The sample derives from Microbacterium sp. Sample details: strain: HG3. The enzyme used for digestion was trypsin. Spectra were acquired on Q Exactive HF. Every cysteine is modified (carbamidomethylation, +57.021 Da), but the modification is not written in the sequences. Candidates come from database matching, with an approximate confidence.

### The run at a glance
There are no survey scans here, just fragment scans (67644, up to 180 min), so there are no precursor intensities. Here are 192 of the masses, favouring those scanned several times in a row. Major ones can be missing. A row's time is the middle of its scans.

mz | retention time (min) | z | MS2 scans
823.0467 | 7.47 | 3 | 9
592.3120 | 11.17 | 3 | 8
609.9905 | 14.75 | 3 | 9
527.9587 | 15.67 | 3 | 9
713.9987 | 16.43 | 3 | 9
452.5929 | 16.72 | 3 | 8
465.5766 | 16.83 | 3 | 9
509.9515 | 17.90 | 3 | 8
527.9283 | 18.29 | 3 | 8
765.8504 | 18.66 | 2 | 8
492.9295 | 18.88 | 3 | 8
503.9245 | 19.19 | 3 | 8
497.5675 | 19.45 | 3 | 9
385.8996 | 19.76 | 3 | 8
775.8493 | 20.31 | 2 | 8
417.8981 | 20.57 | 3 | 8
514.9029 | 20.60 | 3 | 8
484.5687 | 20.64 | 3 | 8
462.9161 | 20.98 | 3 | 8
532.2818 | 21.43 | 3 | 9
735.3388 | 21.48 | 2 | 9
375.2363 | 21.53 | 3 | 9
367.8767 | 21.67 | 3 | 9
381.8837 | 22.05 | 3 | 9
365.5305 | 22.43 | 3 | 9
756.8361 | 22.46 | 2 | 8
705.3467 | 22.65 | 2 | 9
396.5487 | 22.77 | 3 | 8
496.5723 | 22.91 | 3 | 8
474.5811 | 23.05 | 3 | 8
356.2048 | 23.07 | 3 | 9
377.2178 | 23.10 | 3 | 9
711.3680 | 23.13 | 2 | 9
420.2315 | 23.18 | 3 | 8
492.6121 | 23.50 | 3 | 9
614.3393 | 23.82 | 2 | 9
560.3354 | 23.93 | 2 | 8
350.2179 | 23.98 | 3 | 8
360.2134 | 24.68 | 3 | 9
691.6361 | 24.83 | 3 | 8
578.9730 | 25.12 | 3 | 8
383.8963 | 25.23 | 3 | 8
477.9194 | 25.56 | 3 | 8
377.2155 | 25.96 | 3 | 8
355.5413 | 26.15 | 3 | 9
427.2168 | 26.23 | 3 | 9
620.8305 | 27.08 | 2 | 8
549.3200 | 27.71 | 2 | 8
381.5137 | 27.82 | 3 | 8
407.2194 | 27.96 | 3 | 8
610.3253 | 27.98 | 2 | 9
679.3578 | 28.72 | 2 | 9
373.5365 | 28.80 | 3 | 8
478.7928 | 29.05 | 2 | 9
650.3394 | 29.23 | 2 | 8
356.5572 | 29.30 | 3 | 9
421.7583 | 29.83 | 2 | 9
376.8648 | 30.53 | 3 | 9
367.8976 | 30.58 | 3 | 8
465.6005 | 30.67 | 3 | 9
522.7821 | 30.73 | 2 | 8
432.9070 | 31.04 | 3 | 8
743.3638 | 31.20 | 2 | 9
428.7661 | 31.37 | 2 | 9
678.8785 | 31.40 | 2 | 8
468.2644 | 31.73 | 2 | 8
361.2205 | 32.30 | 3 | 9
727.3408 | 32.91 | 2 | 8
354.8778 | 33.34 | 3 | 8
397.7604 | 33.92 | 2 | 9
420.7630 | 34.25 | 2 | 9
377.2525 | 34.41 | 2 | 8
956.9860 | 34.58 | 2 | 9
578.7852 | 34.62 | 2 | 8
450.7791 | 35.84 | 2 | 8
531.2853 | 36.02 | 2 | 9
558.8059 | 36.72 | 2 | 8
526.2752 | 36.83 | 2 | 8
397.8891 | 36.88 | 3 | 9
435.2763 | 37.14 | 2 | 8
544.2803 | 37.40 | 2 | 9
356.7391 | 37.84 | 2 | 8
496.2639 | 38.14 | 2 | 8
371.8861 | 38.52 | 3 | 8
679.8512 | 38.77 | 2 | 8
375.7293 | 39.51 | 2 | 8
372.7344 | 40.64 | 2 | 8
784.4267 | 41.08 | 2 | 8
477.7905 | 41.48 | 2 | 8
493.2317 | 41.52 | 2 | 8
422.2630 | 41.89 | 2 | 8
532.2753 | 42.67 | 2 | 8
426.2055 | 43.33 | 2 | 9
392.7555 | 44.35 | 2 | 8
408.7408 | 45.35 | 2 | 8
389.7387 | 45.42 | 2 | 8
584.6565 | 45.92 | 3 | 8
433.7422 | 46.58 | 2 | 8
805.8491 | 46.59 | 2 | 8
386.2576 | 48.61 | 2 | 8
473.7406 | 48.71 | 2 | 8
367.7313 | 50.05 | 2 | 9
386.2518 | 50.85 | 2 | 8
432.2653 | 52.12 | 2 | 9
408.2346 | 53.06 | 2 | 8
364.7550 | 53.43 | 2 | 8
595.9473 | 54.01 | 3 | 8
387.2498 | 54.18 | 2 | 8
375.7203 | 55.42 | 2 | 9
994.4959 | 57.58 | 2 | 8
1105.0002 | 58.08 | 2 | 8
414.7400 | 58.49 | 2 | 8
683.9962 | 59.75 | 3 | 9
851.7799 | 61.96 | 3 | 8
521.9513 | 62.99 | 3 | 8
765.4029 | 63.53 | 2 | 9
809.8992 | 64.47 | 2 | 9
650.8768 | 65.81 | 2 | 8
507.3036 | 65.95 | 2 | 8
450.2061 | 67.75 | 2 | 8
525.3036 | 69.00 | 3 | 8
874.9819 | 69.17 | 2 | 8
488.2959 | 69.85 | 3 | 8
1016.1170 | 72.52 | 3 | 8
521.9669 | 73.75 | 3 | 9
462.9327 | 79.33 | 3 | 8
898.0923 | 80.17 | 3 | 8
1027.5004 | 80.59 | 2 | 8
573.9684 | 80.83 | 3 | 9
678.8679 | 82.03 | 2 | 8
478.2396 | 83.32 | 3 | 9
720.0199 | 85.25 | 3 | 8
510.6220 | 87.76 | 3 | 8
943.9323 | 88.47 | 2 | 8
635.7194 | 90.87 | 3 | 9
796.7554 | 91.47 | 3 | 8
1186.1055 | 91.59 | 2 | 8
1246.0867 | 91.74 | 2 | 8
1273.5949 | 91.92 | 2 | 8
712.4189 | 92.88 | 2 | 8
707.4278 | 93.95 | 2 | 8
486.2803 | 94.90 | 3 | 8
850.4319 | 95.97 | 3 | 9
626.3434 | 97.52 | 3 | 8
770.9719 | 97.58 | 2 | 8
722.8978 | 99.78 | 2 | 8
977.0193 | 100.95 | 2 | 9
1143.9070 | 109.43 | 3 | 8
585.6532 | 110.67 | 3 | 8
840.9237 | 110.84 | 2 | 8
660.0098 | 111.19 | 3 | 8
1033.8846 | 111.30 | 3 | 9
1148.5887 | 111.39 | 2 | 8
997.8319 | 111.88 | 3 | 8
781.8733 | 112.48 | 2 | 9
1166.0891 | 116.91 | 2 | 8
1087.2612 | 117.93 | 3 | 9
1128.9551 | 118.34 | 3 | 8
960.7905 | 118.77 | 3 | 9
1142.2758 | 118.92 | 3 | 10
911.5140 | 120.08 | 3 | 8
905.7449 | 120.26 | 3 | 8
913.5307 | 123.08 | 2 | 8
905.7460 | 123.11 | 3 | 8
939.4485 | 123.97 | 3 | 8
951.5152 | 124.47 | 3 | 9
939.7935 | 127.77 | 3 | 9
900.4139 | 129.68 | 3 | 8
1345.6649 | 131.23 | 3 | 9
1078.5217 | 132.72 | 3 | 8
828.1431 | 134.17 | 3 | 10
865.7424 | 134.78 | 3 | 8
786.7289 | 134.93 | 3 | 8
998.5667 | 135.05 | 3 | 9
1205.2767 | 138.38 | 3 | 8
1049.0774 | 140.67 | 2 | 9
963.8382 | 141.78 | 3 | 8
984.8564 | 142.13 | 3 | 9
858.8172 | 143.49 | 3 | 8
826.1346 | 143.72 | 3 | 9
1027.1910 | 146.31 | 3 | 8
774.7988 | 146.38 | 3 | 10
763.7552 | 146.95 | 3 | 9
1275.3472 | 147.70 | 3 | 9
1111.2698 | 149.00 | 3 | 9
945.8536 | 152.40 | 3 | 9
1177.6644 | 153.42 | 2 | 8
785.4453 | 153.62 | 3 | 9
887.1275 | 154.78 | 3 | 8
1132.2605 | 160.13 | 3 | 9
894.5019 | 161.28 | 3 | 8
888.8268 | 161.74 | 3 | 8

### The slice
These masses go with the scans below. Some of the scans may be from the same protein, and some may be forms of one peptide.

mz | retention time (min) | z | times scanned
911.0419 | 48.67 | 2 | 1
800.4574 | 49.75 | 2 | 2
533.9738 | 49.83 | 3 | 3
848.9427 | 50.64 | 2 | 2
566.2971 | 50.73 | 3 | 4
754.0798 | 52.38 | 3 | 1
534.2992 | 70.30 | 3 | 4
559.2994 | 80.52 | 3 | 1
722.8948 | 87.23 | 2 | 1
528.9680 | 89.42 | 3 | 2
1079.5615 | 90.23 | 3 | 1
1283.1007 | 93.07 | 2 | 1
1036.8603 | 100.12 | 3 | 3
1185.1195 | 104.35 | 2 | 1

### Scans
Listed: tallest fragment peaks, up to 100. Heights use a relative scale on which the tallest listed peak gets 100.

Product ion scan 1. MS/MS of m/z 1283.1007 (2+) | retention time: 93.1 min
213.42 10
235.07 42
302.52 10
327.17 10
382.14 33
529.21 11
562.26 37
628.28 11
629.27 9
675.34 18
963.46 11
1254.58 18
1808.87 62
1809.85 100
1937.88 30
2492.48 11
Candidate: M[+15.9949]SFFVQPTQEVYEGMVIGENSR isolated at M+1 [75%]; M[+15.9949]SFFVQPTQ[+0.9840]EVYEGMVIGENSR [5%]; M[+15.9949]SFFVQ[+0.9840]PTQEVYEGMVIGENSR [5%]
Either deamidation, or the instrument picked a heavier isotope.
Source protein: Translational GTPase TypA (typA, A0ACD4B2Q7, Microbacterium maritypicum)
Assignments (top candidate):
235.07 → b2+
327.17 → internal-QPT
382.14 → b3+
529.21 → b4+
562.26 → y5+
628.28 → b5+
675.34 → y6+
1254.58 → y11+
1808.87 → y16+

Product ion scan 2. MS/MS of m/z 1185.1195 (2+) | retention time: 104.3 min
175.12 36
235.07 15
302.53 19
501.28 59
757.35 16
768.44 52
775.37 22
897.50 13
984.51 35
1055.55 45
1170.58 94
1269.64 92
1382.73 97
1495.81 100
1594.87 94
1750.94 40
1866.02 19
Candidate: GLSM[+15.9949]VDGVVLLVDASEGPLPQTR [99%]
Source protein: Translational GTPase TypA (typA, A0ACD4B2Q7, Microbacterium maritypicum)
Assignments:
175.12 → y1+
235.07 → internal-SM[+15.9949]
501.28 → y4+
757.35 → b8-H2O+
768.44 → y7+
775.37 → b8+
984.51 → y9+
1055.55 → y10+
1170.58 → y11+
1269.64 → y12+
1382.73 → y13+
1495.81 → y14+
1594.87 → y15+
1750.94 → y17+
1866.02 → y18+

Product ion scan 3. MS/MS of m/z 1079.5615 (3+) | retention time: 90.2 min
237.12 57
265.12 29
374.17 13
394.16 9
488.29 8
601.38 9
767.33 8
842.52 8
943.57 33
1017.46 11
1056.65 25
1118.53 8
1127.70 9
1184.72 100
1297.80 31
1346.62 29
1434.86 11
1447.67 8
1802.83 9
Candidate: TYEPFEHLTIDTPEEHLGAITQLLANRK [99%]
Source protein: Translational GTPase TypA (typA, A0ACD4B2Q7, Microbacterium maritypicum)
Assignments:
237.12 → a2+
265.12 → b2+
374.17 → internal-EPF
394.16 → b3+
488.29 → y4+
601.38 → y5+
767.33 → b6+
842.52 → y7+
943.57 → y8+
1017.46 → b8+
1056.65 → y9+
1118.53 → b9+
1127.70 → y10+
1184.72 → y11+
1297.80 → y12+
1346.62 → b11+
1434.86 → y13+
1447.67 → b12+
1802.83 → b15+

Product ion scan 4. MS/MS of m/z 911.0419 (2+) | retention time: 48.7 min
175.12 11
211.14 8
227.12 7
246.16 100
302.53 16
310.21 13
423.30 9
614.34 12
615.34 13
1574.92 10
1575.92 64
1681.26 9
Candidate: LPVILLVNKTDRPDAR isolated at M+1 [90%]
Source protein: Translational GTPase TypA (typA, A0ACD4B2Q7, Microbacterium maritypicum)
Assignments:
175.12 → y1+
211.14 → b2+
246.16 → y2+
310.21 → b3+
423.30 → b4+
614.34 → y5+
615.34 → y5+ M+1
1574.92 → b14+
1575.92 → b14+ M+1

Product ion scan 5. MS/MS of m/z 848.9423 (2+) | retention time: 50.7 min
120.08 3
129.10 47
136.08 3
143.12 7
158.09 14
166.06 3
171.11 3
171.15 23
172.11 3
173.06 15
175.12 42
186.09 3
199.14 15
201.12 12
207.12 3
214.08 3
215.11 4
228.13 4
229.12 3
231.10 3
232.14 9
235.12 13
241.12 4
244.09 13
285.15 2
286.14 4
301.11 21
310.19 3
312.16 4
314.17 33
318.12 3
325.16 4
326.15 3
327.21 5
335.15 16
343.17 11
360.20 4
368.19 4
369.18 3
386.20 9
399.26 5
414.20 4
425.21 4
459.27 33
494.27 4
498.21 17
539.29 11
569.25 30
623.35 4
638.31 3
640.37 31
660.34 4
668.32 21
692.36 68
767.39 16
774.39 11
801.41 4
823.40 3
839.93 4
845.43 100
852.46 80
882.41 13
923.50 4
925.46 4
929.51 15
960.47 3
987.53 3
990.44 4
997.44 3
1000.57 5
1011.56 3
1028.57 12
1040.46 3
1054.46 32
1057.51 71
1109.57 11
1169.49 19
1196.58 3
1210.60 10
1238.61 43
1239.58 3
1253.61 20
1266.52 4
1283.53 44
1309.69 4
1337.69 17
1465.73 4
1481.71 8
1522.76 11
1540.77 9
Candidate: VVDIGRPDAWEVQGR [99%]
Source protein: Translational GTPase TypA (typA, A0ACD4B2Q7, Microbacterium maritypicum)
Assignments:
143.12 → internal-IG-CO
158.09 → y1-NH3+
171.11 → internal-IG
171.15 → a2+
175.12 → y1+
186.09 → internal-QG
199.14 → b2+
201.12 → internal-DI-CO
215.11 → y2-NH3+
228.13 → internal-VQ
229.12 → internal-DI
232.14 → y2+
285.15 → internal-VQG
286.14 → internal-DIG
314.17 → b3+
327.21 → internal-IGR
343.17 → y3-NH3+
360.20 → y3+
414.20 → internal-EVQG
459.27 → y4+
623.35 → b6-NH3+
640.37 → b6+
660.34 → b12-H2O++
692.36 → y12++
774.39 → y6+
839.93 → precursor-H2O++
845.43 → y7+
852.46 → b8+
923.50 → b9+
1057.51 → y9+
1109.57 → b10+
1196.58 → y10-NH3+
1238.61 → b11+
1253.61 → y11-NH3+
1309.69 → a12+
1337.69 → b12+
1465.73 → b13+
1481.71 → y13-NH3+
1522.76 → b14+

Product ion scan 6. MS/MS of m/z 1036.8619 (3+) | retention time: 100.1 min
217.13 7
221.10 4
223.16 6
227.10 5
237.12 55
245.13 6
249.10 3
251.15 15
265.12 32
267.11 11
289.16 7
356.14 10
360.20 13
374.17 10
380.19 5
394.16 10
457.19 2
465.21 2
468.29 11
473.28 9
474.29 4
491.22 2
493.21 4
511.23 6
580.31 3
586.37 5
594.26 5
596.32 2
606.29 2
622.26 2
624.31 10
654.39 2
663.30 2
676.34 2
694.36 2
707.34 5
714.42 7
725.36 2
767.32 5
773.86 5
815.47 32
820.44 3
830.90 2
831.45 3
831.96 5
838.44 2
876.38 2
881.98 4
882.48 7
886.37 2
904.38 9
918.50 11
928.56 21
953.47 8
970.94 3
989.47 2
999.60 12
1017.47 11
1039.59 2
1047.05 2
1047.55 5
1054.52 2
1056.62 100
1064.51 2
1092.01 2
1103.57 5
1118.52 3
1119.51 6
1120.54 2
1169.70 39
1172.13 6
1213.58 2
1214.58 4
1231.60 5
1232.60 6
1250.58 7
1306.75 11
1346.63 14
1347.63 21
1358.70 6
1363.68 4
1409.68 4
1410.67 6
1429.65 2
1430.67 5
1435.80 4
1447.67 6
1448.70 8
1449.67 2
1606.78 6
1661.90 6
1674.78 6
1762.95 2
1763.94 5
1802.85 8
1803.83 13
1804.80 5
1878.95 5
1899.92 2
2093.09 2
Against scan 3, this peptide measures about 128.10 Da lighter. Recurring here: scan 3's b2+, b3+, b6+, b8+, b9+, b11+ and b12+. Shifted by that mass: that scan's y4+ to 360.20 (y3+ here), y5+ to 473.28 (y4+ here), y7+ to 714.42 (y6+ here), y8+ to 815.47 (y7+ here), y9+ to 928.56 (y8+ here).
Candidate: TYEPFEHLTIDTPEEHLGAITQLLANR [99%]
Source protein: Translational GTPase TypA (typA, A0ACD4B2Q7, Microbacterium maritypicum)
Assignments:
217.13 → internal-PF-CO
223.16 → internal-HL-CO
227.10 → internal-EP
237.12 → a2+
245.13 → internal-PF
249.10 → internal-EH-H2O
251.15 → internal-HL
265.12 → b2+
267.11 → internal-EH
289.16 → y2+
356.14 → internal-PEE
360.20 → y3+
374.17 → internal-EPF
380.19 → internal-EHL
394.16 → b3+
457.19 → internal-TPEE
473.28 → y4+
491.22 → b4+
493.21 → internal-PEEH
511.23 → internal-PFEH
586.37 → y5+
624.31 → internal-PFEHL
663.30 → internal-PEEHLG
714.42 → y6+
725.36 → internal-PFEHLT
767.32 → b6+
815.47 → y7+
831.45 → y15++
831.96 → y15++ M+1
876.38 → a7+
881.98 → y16++
882.48 → y16++ M+1
886.37 → b7-H2O+
904.38 → b7+
928.56 → y8+
989.47 → a8+
999.60 → y9+
1017.47 → b8+
1039.59 → y10-NH3+
1056.62 → y10+
1118.52 → b9+
1169.70 → y11+
1213.58 → b10-H2O+
1231.60 → b10+
1232.60 → b10+ M+1
1306.75 → y12+
1346.63 → b11+
1347.63 → b11+ M+1
1429.65 → b12-H2O+
1435.80 → y13+
1447.67 → b12+
1661.90 → y15+
1762.95 → y16+

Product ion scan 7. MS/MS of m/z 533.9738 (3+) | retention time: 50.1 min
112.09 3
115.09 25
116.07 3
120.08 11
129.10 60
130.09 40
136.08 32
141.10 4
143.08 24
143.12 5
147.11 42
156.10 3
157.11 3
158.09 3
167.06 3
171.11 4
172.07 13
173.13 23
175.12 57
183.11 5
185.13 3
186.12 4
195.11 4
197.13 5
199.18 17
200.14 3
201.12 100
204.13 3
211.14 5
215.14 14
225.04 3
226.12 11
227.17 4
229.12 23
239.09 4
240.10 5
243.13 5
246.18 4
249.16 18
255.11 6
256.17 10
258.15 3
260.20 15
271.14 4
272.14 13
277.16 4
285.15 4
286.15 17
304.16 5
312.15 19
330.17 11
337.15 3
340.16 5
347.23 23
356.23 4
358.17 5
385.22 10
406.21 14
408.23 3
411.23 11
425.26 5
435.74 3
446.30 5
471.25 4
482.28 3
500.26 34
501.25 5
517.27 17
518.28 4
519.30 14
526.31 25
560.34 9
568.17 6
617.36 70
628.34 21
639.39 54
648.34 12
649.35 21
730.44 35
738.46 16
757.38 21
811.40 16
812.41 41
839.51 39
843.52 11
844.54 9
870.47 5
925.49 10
Candidate: DRLDKELIGNVSLK [99%]
Source protein: Translational GTPase TypA (typA, A0ACD4B2Q7, Microbacterium maritypicum)
Assignments:
112.09 → imm. R-NH3
129.10 → y1-H2O+
130.09 → y1-NH3+
147.11 → y1+
215.14 → y4-NH3++
255.11 → b2-NH3+
260.20 → y2+
271.14 → internal-GNV
272.14 → b2+
285.15 → internal-IGN
347.23 → y3+
358.17 → internal-GNVS
385.22 → b3+
435.74 → b7++
446.30 → y4+
560.34 → y5+
617.36 → y6+
628.34 → b5+
730.44 → y7+
757.38 → b6+
870.47 → b7+

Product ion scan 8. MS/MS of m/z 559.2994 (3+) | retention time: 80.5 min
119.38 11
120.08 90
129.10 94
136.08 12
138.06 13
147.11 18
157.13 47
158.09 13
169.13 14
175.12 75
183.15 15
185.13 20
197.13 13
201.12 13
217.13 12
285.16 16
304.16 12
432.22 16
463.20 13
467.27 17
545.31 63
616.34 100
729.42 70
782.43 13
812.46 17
Candidate: QGVVTPFAM[+15.9949]IALQER [99%]
Source protein: Translational GTPase TypA (typA, A0ACD4B2Q7, Microbacterium maritypicum)
Assignments:
120.08 → imm. F
157.13 → internal-IA-CO
158.09 → a2+
175.12 → y1+
185.13 → internal-IA
201.12 → internal-VT
285.16 → b3+
304.16 → y2+
432.22 → y3+
463.20 → internal-PFAM[+15.9949]
467.27 → b5-H2O+
545.31 → y4+
616.34 → y5+
729.42 → y6+
812.46 → y7-CH4SO+

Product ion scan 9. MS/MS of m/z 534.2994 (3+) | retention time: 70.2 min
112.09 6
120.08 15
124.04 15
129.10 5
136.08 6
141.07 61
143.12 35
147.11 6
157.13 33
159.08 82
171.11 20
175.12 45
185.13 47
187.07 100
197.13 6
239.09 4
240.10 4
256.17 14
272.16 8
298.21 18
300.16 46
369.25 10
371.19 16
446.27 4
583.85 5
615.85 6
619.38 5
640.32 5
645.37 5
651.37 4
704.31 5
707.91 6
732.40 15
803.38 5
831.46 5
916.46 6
Candidate: GELALAILVENM[+15.9949]RR [90%]
Source protein: Translational GTPase TypA (typA, A0ACD4B2Q7, Microbacterium maritypicum)
Assignments:
112.09 → imm. R-NH3
157.13 → internal-LA-CO
159.08 → a2+
175.12 → y1+
185.13 → internal-LA
187.07 → b2+
256.17 → internal-ALA
272.16 → a3+
298.21 → internal-LAL
300.16 → b3+
369.25 → internal-LALA
371.19 → b4+
583.85 → y10-CH4SO++
615.85 → y10++
619.38 → y11-CH4SO++
651.37 → y11++
704.31 → y5-NH3+
707.91 → y12++
803.38 → y6-NH3+

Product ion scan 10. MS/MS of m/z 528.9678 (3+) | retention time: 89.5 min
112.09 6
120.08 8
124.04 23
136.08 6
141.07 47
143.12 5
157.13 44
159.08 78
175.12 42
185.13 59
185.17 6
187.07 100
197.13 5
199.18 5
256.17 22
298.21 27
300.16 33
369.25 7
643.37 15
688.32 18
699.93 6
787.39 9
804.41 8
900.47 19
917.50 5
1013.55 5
Against scan 9, this peptide measures about 15.99 Da lighter. The peaks in common include scan 9's b2+, b3+ and y1+. Moved by the same mass, divided by the ion's charge: scan 9's y11++ to 643.37.
Candidate: GELALAILVENMRR [90%]
Source protein: Translational GTPase TypA (typA, A0ACD4B2Q7, Microbacterium maritypicum)
Assignments:
112.09 → imm. R-NH3
157.13 → internal-LA-CO
159.08 → a2+
175.12 → y1+
185.13 → internal-LA
187.07 → b2+
256.17 → internal-ALA
298.21 → internal-LAL
300.16 → b3+
369.25 → internal-LALA
643.37 → y11++
688.32 → y5-NH3+
787.39 → y6-NH3+
804.41 → y6+
900.47 → y7-NH3+
917.50 → y7+
1013.55 → y8-NH3+

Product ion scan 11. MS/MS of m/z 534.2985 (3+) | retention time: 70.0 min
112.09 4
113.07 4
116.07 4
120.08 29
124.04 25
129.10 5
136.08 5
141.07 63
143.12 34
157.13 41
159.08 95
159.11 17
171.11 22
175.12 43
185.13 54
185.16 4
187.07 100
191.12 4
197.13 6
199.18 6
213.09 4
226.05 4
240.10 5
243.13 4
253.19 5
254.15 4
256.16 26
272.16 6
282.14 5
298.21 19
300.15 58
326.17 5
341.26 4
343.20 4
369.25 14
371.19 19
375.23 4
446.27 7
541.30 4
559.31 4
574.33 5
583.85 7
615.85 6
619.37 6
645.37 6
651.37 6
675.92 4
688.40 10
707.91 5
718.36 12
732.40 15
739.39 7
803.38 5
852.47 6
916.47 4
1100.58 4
Same precursor as scan 9 and at about the same time. Shared peaks include that scan's b2+, b3+, b4+, y1+, y10++, y11++ and y12++.
Candidate: GELALAILVENM[+15.9949]RR [90%]
Source protein: Translational GTPase TypA (typA, A0ACD4B2Q7, Microbacterium maritypicum)
Assignments:
112.09 → imm. R-NH3
157.13 → internal-LA-CO
159.08 → a2+
175.12 → y1+
185.13 → internal-LA
187.07 → b2+
243.13 → internal-EL
256.16 → internal-ALA
272.16 → a3+
282.14 → b3-H2O+
298.21 → internal-LAL
300.15 → b3+
343.20 → a4+
369.25 → internal-LALA
371.19 → b4+
559.31 → y9++
583.85 → y10-CH4SO++
615.85 → y10++
619.37 → y11-CH4SO++
651.37 → y11++
707.91 → y12++
803.38 → y6-NH3+
916.47 → y7-NH3+
1100.58 → y9-NH3+

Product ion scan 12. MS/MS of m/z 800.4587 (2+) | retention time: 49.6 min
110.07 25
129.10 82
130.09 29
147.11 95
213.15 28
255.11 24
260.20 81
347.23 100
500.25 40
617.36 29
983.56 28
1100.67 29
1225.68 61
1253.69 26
The same neutral mass as scan 7, at another charge and at about the same time. Shared peaks include that scan's y1+, y2+, y3+ and y6+.
Candidate: DRLDKELIGNVSLK [90%]
Source protein: Translational GTPase TypA (typA, A0ACD4B2Q7, Microbacterium maritypicum)
Assignments:
129.10 → y1-H2O+
130.09 → y1-NH3+
147.11 → y1+
255.11 → b2-NH3+
260.20 → y2+
347.23 → y3+
500.25 → b4+
617.36 → y6+
983.56 → b8+
1100.67 → y10+
1253.69 → b11+

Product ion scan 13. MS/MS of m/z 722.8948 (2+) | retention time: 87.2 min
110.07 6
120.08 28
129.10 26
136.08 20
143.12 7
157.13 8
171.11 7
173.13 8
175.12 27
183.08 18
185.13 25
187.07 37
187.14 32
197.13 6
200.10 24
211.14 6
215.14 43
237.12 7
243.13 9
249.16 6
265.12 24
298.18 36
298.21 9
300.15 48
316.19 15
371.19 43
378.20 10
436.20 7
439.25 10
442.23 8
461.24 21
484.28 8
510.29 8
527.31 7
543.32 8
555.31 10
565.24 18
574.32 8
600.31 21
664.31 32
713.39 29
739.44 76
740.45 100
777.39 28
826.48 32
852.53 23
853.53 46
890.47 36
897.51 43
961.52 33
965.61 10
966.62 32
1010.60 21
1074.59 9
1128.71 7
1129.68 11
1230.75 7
Compared with scan 11, this peptide measures about 156.10 Da lighter. Shared peaks include scan 11's b2+, b3+, b4+ and y1+.
Candidate: GELALAILVENM[+15.9949]R [99%]
Source protein: Translational GTPase TypA (typA, A0ACD4B2Q7, Microbacterium maritypicum)
Assignments:
175.12 → y1+
187.07 → b2+
298.21 → internal-LAL
300.15 → b3+
371.19 → b4+
436.20 → y3+
484.28 → b5+
555.31 → b6+
565.24 → y4+
600.31 → y5-CH4SO+
664.31 → y5+
713.39 → y6-CH4SO+
777.39 → y6+
826.48 → y7-CH4SO+
890.47 → y7+
897.51 → y8-CH4SO+
961.52 → y8+
1010.60 → y9-CH4SO+
1074.59 → y9+
Probable co-eluting peptide: TLTYIIPVPGTLR (2+, m/z 722.43): b2+ 215.14, y5+ 543.32, y7+ 739.44, y8+ 852.53, y9+ 965.61

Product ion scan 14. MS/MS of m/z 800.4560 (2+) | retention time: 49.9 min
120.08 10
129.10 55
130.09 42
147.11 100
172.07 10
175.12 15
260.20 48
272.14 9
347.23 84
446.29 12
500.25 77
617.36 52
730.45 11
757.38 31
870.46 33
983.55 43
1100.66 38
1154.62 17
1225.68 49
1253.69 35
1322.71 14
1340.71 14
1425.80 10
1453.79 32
The same neutral mass as scan 7, in a different charge state and at about the same time. The peaks in common include scan 7's b6+, b7+, y1+, y2+, y3+, y4+, y6+ and y7+.
Candidate: DRLDKELIGNVSLK [99%]
Source protein: Translational GTPase TypA (typA, A0ACD4B2Q7, Microbacterium maritypicum)
Assignments:
129.10 → y1-H2O+
130.09 → y1-NH3+
147.11 → y1+
172.07 → internal-GN
260.20 → y2+
272.14 → b2+
347.23 → y3+
446.29 → y4+
500.25 → b4+
617.36 → y6+
730.45 → y7+
757.38 → b6+
870.46 → b7+
983.55 → b8+
1100.66 → y10+
1154.62 → b10+
1225.68 → a11+
1253.69 → b11+
1322.71 → b12-H2O+
1340.71 → b12+
1425.80 → a13+
1453.79 → b13+

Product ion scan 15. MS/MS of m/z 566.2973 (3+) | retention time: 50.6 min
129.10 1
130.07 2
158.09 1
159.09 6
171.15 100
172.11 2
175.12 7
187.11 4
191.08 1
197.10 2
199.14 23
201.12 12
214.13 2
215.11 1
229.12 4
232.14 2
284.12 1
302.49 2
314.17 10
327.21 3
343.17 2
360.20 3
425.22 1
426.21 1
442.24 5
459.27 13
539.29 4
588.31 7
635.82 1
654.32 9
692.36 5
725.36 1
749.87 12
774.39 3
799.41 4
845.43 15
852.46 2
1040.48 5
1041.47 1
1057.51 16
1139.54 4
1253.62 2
Same neutral mass as scan 5, at another charge and at about the same time. Recurring here: scan 5's y1+, y2+, y3+, y4+, y6+, y7+, y9+ and y12++.
Candidate: VVDIGRPDAWEVQGR [99%]
Source protein: Translational GTPase TypA (typA, A0ACD4B2Q7, Microbacterium maritypicum)
Assignments:
158.09 → y1-NH3+
159.09 → imm. W
171.15 → a2+
175.12 → y1+
199.14 → b2+
201.12 → internal-DI-CO
214.13 → y2-H2O+
215.11 → y2-NH3+
229.12 → internal-DI
232.14 → y2+
284.12 → internal-PDA
314.17 → b3+
327.21 → internal-IGR
343.17 → y3-NH3+
360.20 → y3+
426.21 → internal-GRPD
442.24 → y4-NH3+
459.27 → y4+
588.31 → y5+
635.82 → y11++
692.36 → y12++
749.87 → y13++
774.39 → y6+
799.41 → y14++
845.43 → y7+
852.46 → b8+
1040.48 → y9-NH3+
1057.51 → y9+

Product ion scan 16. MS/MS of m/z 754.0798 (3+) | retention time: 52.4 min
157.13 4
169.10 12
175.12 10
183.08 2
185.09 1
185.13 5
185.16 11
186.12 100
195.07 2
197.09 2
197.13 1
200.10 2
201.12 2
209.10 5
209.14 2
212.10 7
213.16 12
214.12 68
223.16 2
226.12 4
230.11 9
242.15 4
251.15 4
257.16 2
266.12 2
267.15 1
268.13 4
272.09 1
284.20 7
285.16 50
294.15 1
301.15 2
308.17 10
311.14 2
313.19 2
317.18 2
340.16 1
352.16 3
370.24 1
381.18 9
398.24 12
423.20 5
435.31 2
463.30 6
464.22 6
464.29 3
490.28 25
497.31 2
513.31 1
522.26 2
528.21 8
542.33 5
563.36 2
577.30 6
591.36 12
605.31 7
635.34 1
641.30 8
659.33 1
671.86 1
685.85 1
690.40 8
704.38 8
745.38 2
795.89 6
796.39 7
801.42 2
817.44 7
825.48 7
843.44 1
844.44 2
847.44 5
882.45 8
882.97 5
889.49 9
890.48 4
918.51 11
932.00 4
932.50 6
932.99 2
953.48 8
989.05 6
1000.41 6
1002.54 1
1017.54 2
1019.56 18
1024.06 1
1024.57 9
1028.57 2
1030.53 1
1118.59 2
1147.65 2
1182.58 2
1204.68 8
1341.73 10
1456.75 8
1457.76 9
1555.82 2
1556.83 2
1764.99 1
Candidate: NVAIVAHVDHGKTTLVDAMLR [99%]
Source protein: Translational GTPase TypA (typA, A0ACD4B2Q7, Microbacterium maritypicum)
Assignments:
157.13 → internal-AI-CO
175.12 → y1+
185.13 → internal-AI
185.16 → internal-IV-CO
186.12 → a2+
197.09 → b2-NH3+
209.10 → internal-AH
213.16 → internal-IV
214.12 → b2+
257.16 → a3+
267.15 → b3-H2O+
268.13 → b3-NH3+
284.20 → internal-VAI
285.16 → b3+
294.15 → y5-H2O++
308.17 → internal-VAH
352.16 → internal-HVD
370.24 → a4+
398.24 → b4+
423.20 → internal-AHVD
490.28 → y4+
497.31 → b5+
605.31 → y5+
671.86 → b13++
704.38 → y6+
918.51 → y8+
932.00 → y17++
932.50 → y17++ M+1
1002.54 → y9-NH3+
1019.56 → y9+
1024.06 → y19++
1147.65 → y10+
1204.68 → y11+
1341.73 → y12+
1456.75 → y13+
1457.76 → y13+ M+1
1555.82 → y14+
1556.83 → b15+

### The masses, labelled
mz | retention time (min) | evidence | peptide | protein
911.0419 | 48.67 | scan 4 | LPVILLVNKTDRPDAR isolated at M+1 | typA
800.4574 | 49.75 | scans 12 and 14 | DRLDKELIGNVSLK | typA
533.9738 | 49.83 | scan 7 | DRLDKELIGNVSLK | typA
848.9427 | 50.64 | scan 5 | VVDIGRPDAWEVQGR | typA
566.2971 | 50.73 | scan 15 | VVDIGRPDAWEVQGR | typA
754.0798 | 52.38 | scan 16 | NVAIVAHVDHGKTTLVDAMLR | typA
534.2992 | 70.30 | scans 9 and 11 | GELALAILVENM[+15.9949]RR | typA
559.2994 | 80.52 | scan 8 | QGVVTPFAM[+15.9949]IALQER | typA
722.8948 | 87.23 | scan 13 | GELALAILVENM[+15.9949]R | typA
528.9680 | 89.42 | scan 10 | GELALAILVENMRR | typA
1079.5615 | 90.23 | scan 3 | TYEPFEHLTIDTPEEHLGAITQLLANRK | typA
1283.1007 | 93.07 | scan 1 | M[+15.9949]SFFVQPTQEVYEGMVIGENSR isolated at M+1 (uncertain) | typA
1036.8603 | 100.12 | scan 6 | TYEPFEHLTIDTPEEHLGAITQLLANR | typA
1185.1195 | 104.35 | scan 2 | GLSM[+15.9949]VDGVVLLVDASEGPLPQTR | typA

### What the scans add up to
- Scans 1, 2, 3, 4, 5, 6, 7, 8, 9, 10, 11, 12, 13, 14, 15 and 16: 11 peptides of Translational GTPase TypA (typA, A0ACD4B2Q7, Microbacterium maritypicum). These scans cover residues 11-31, 99-121, 132-147, 360-402, 423-450 and 519-555 of its 637 residues.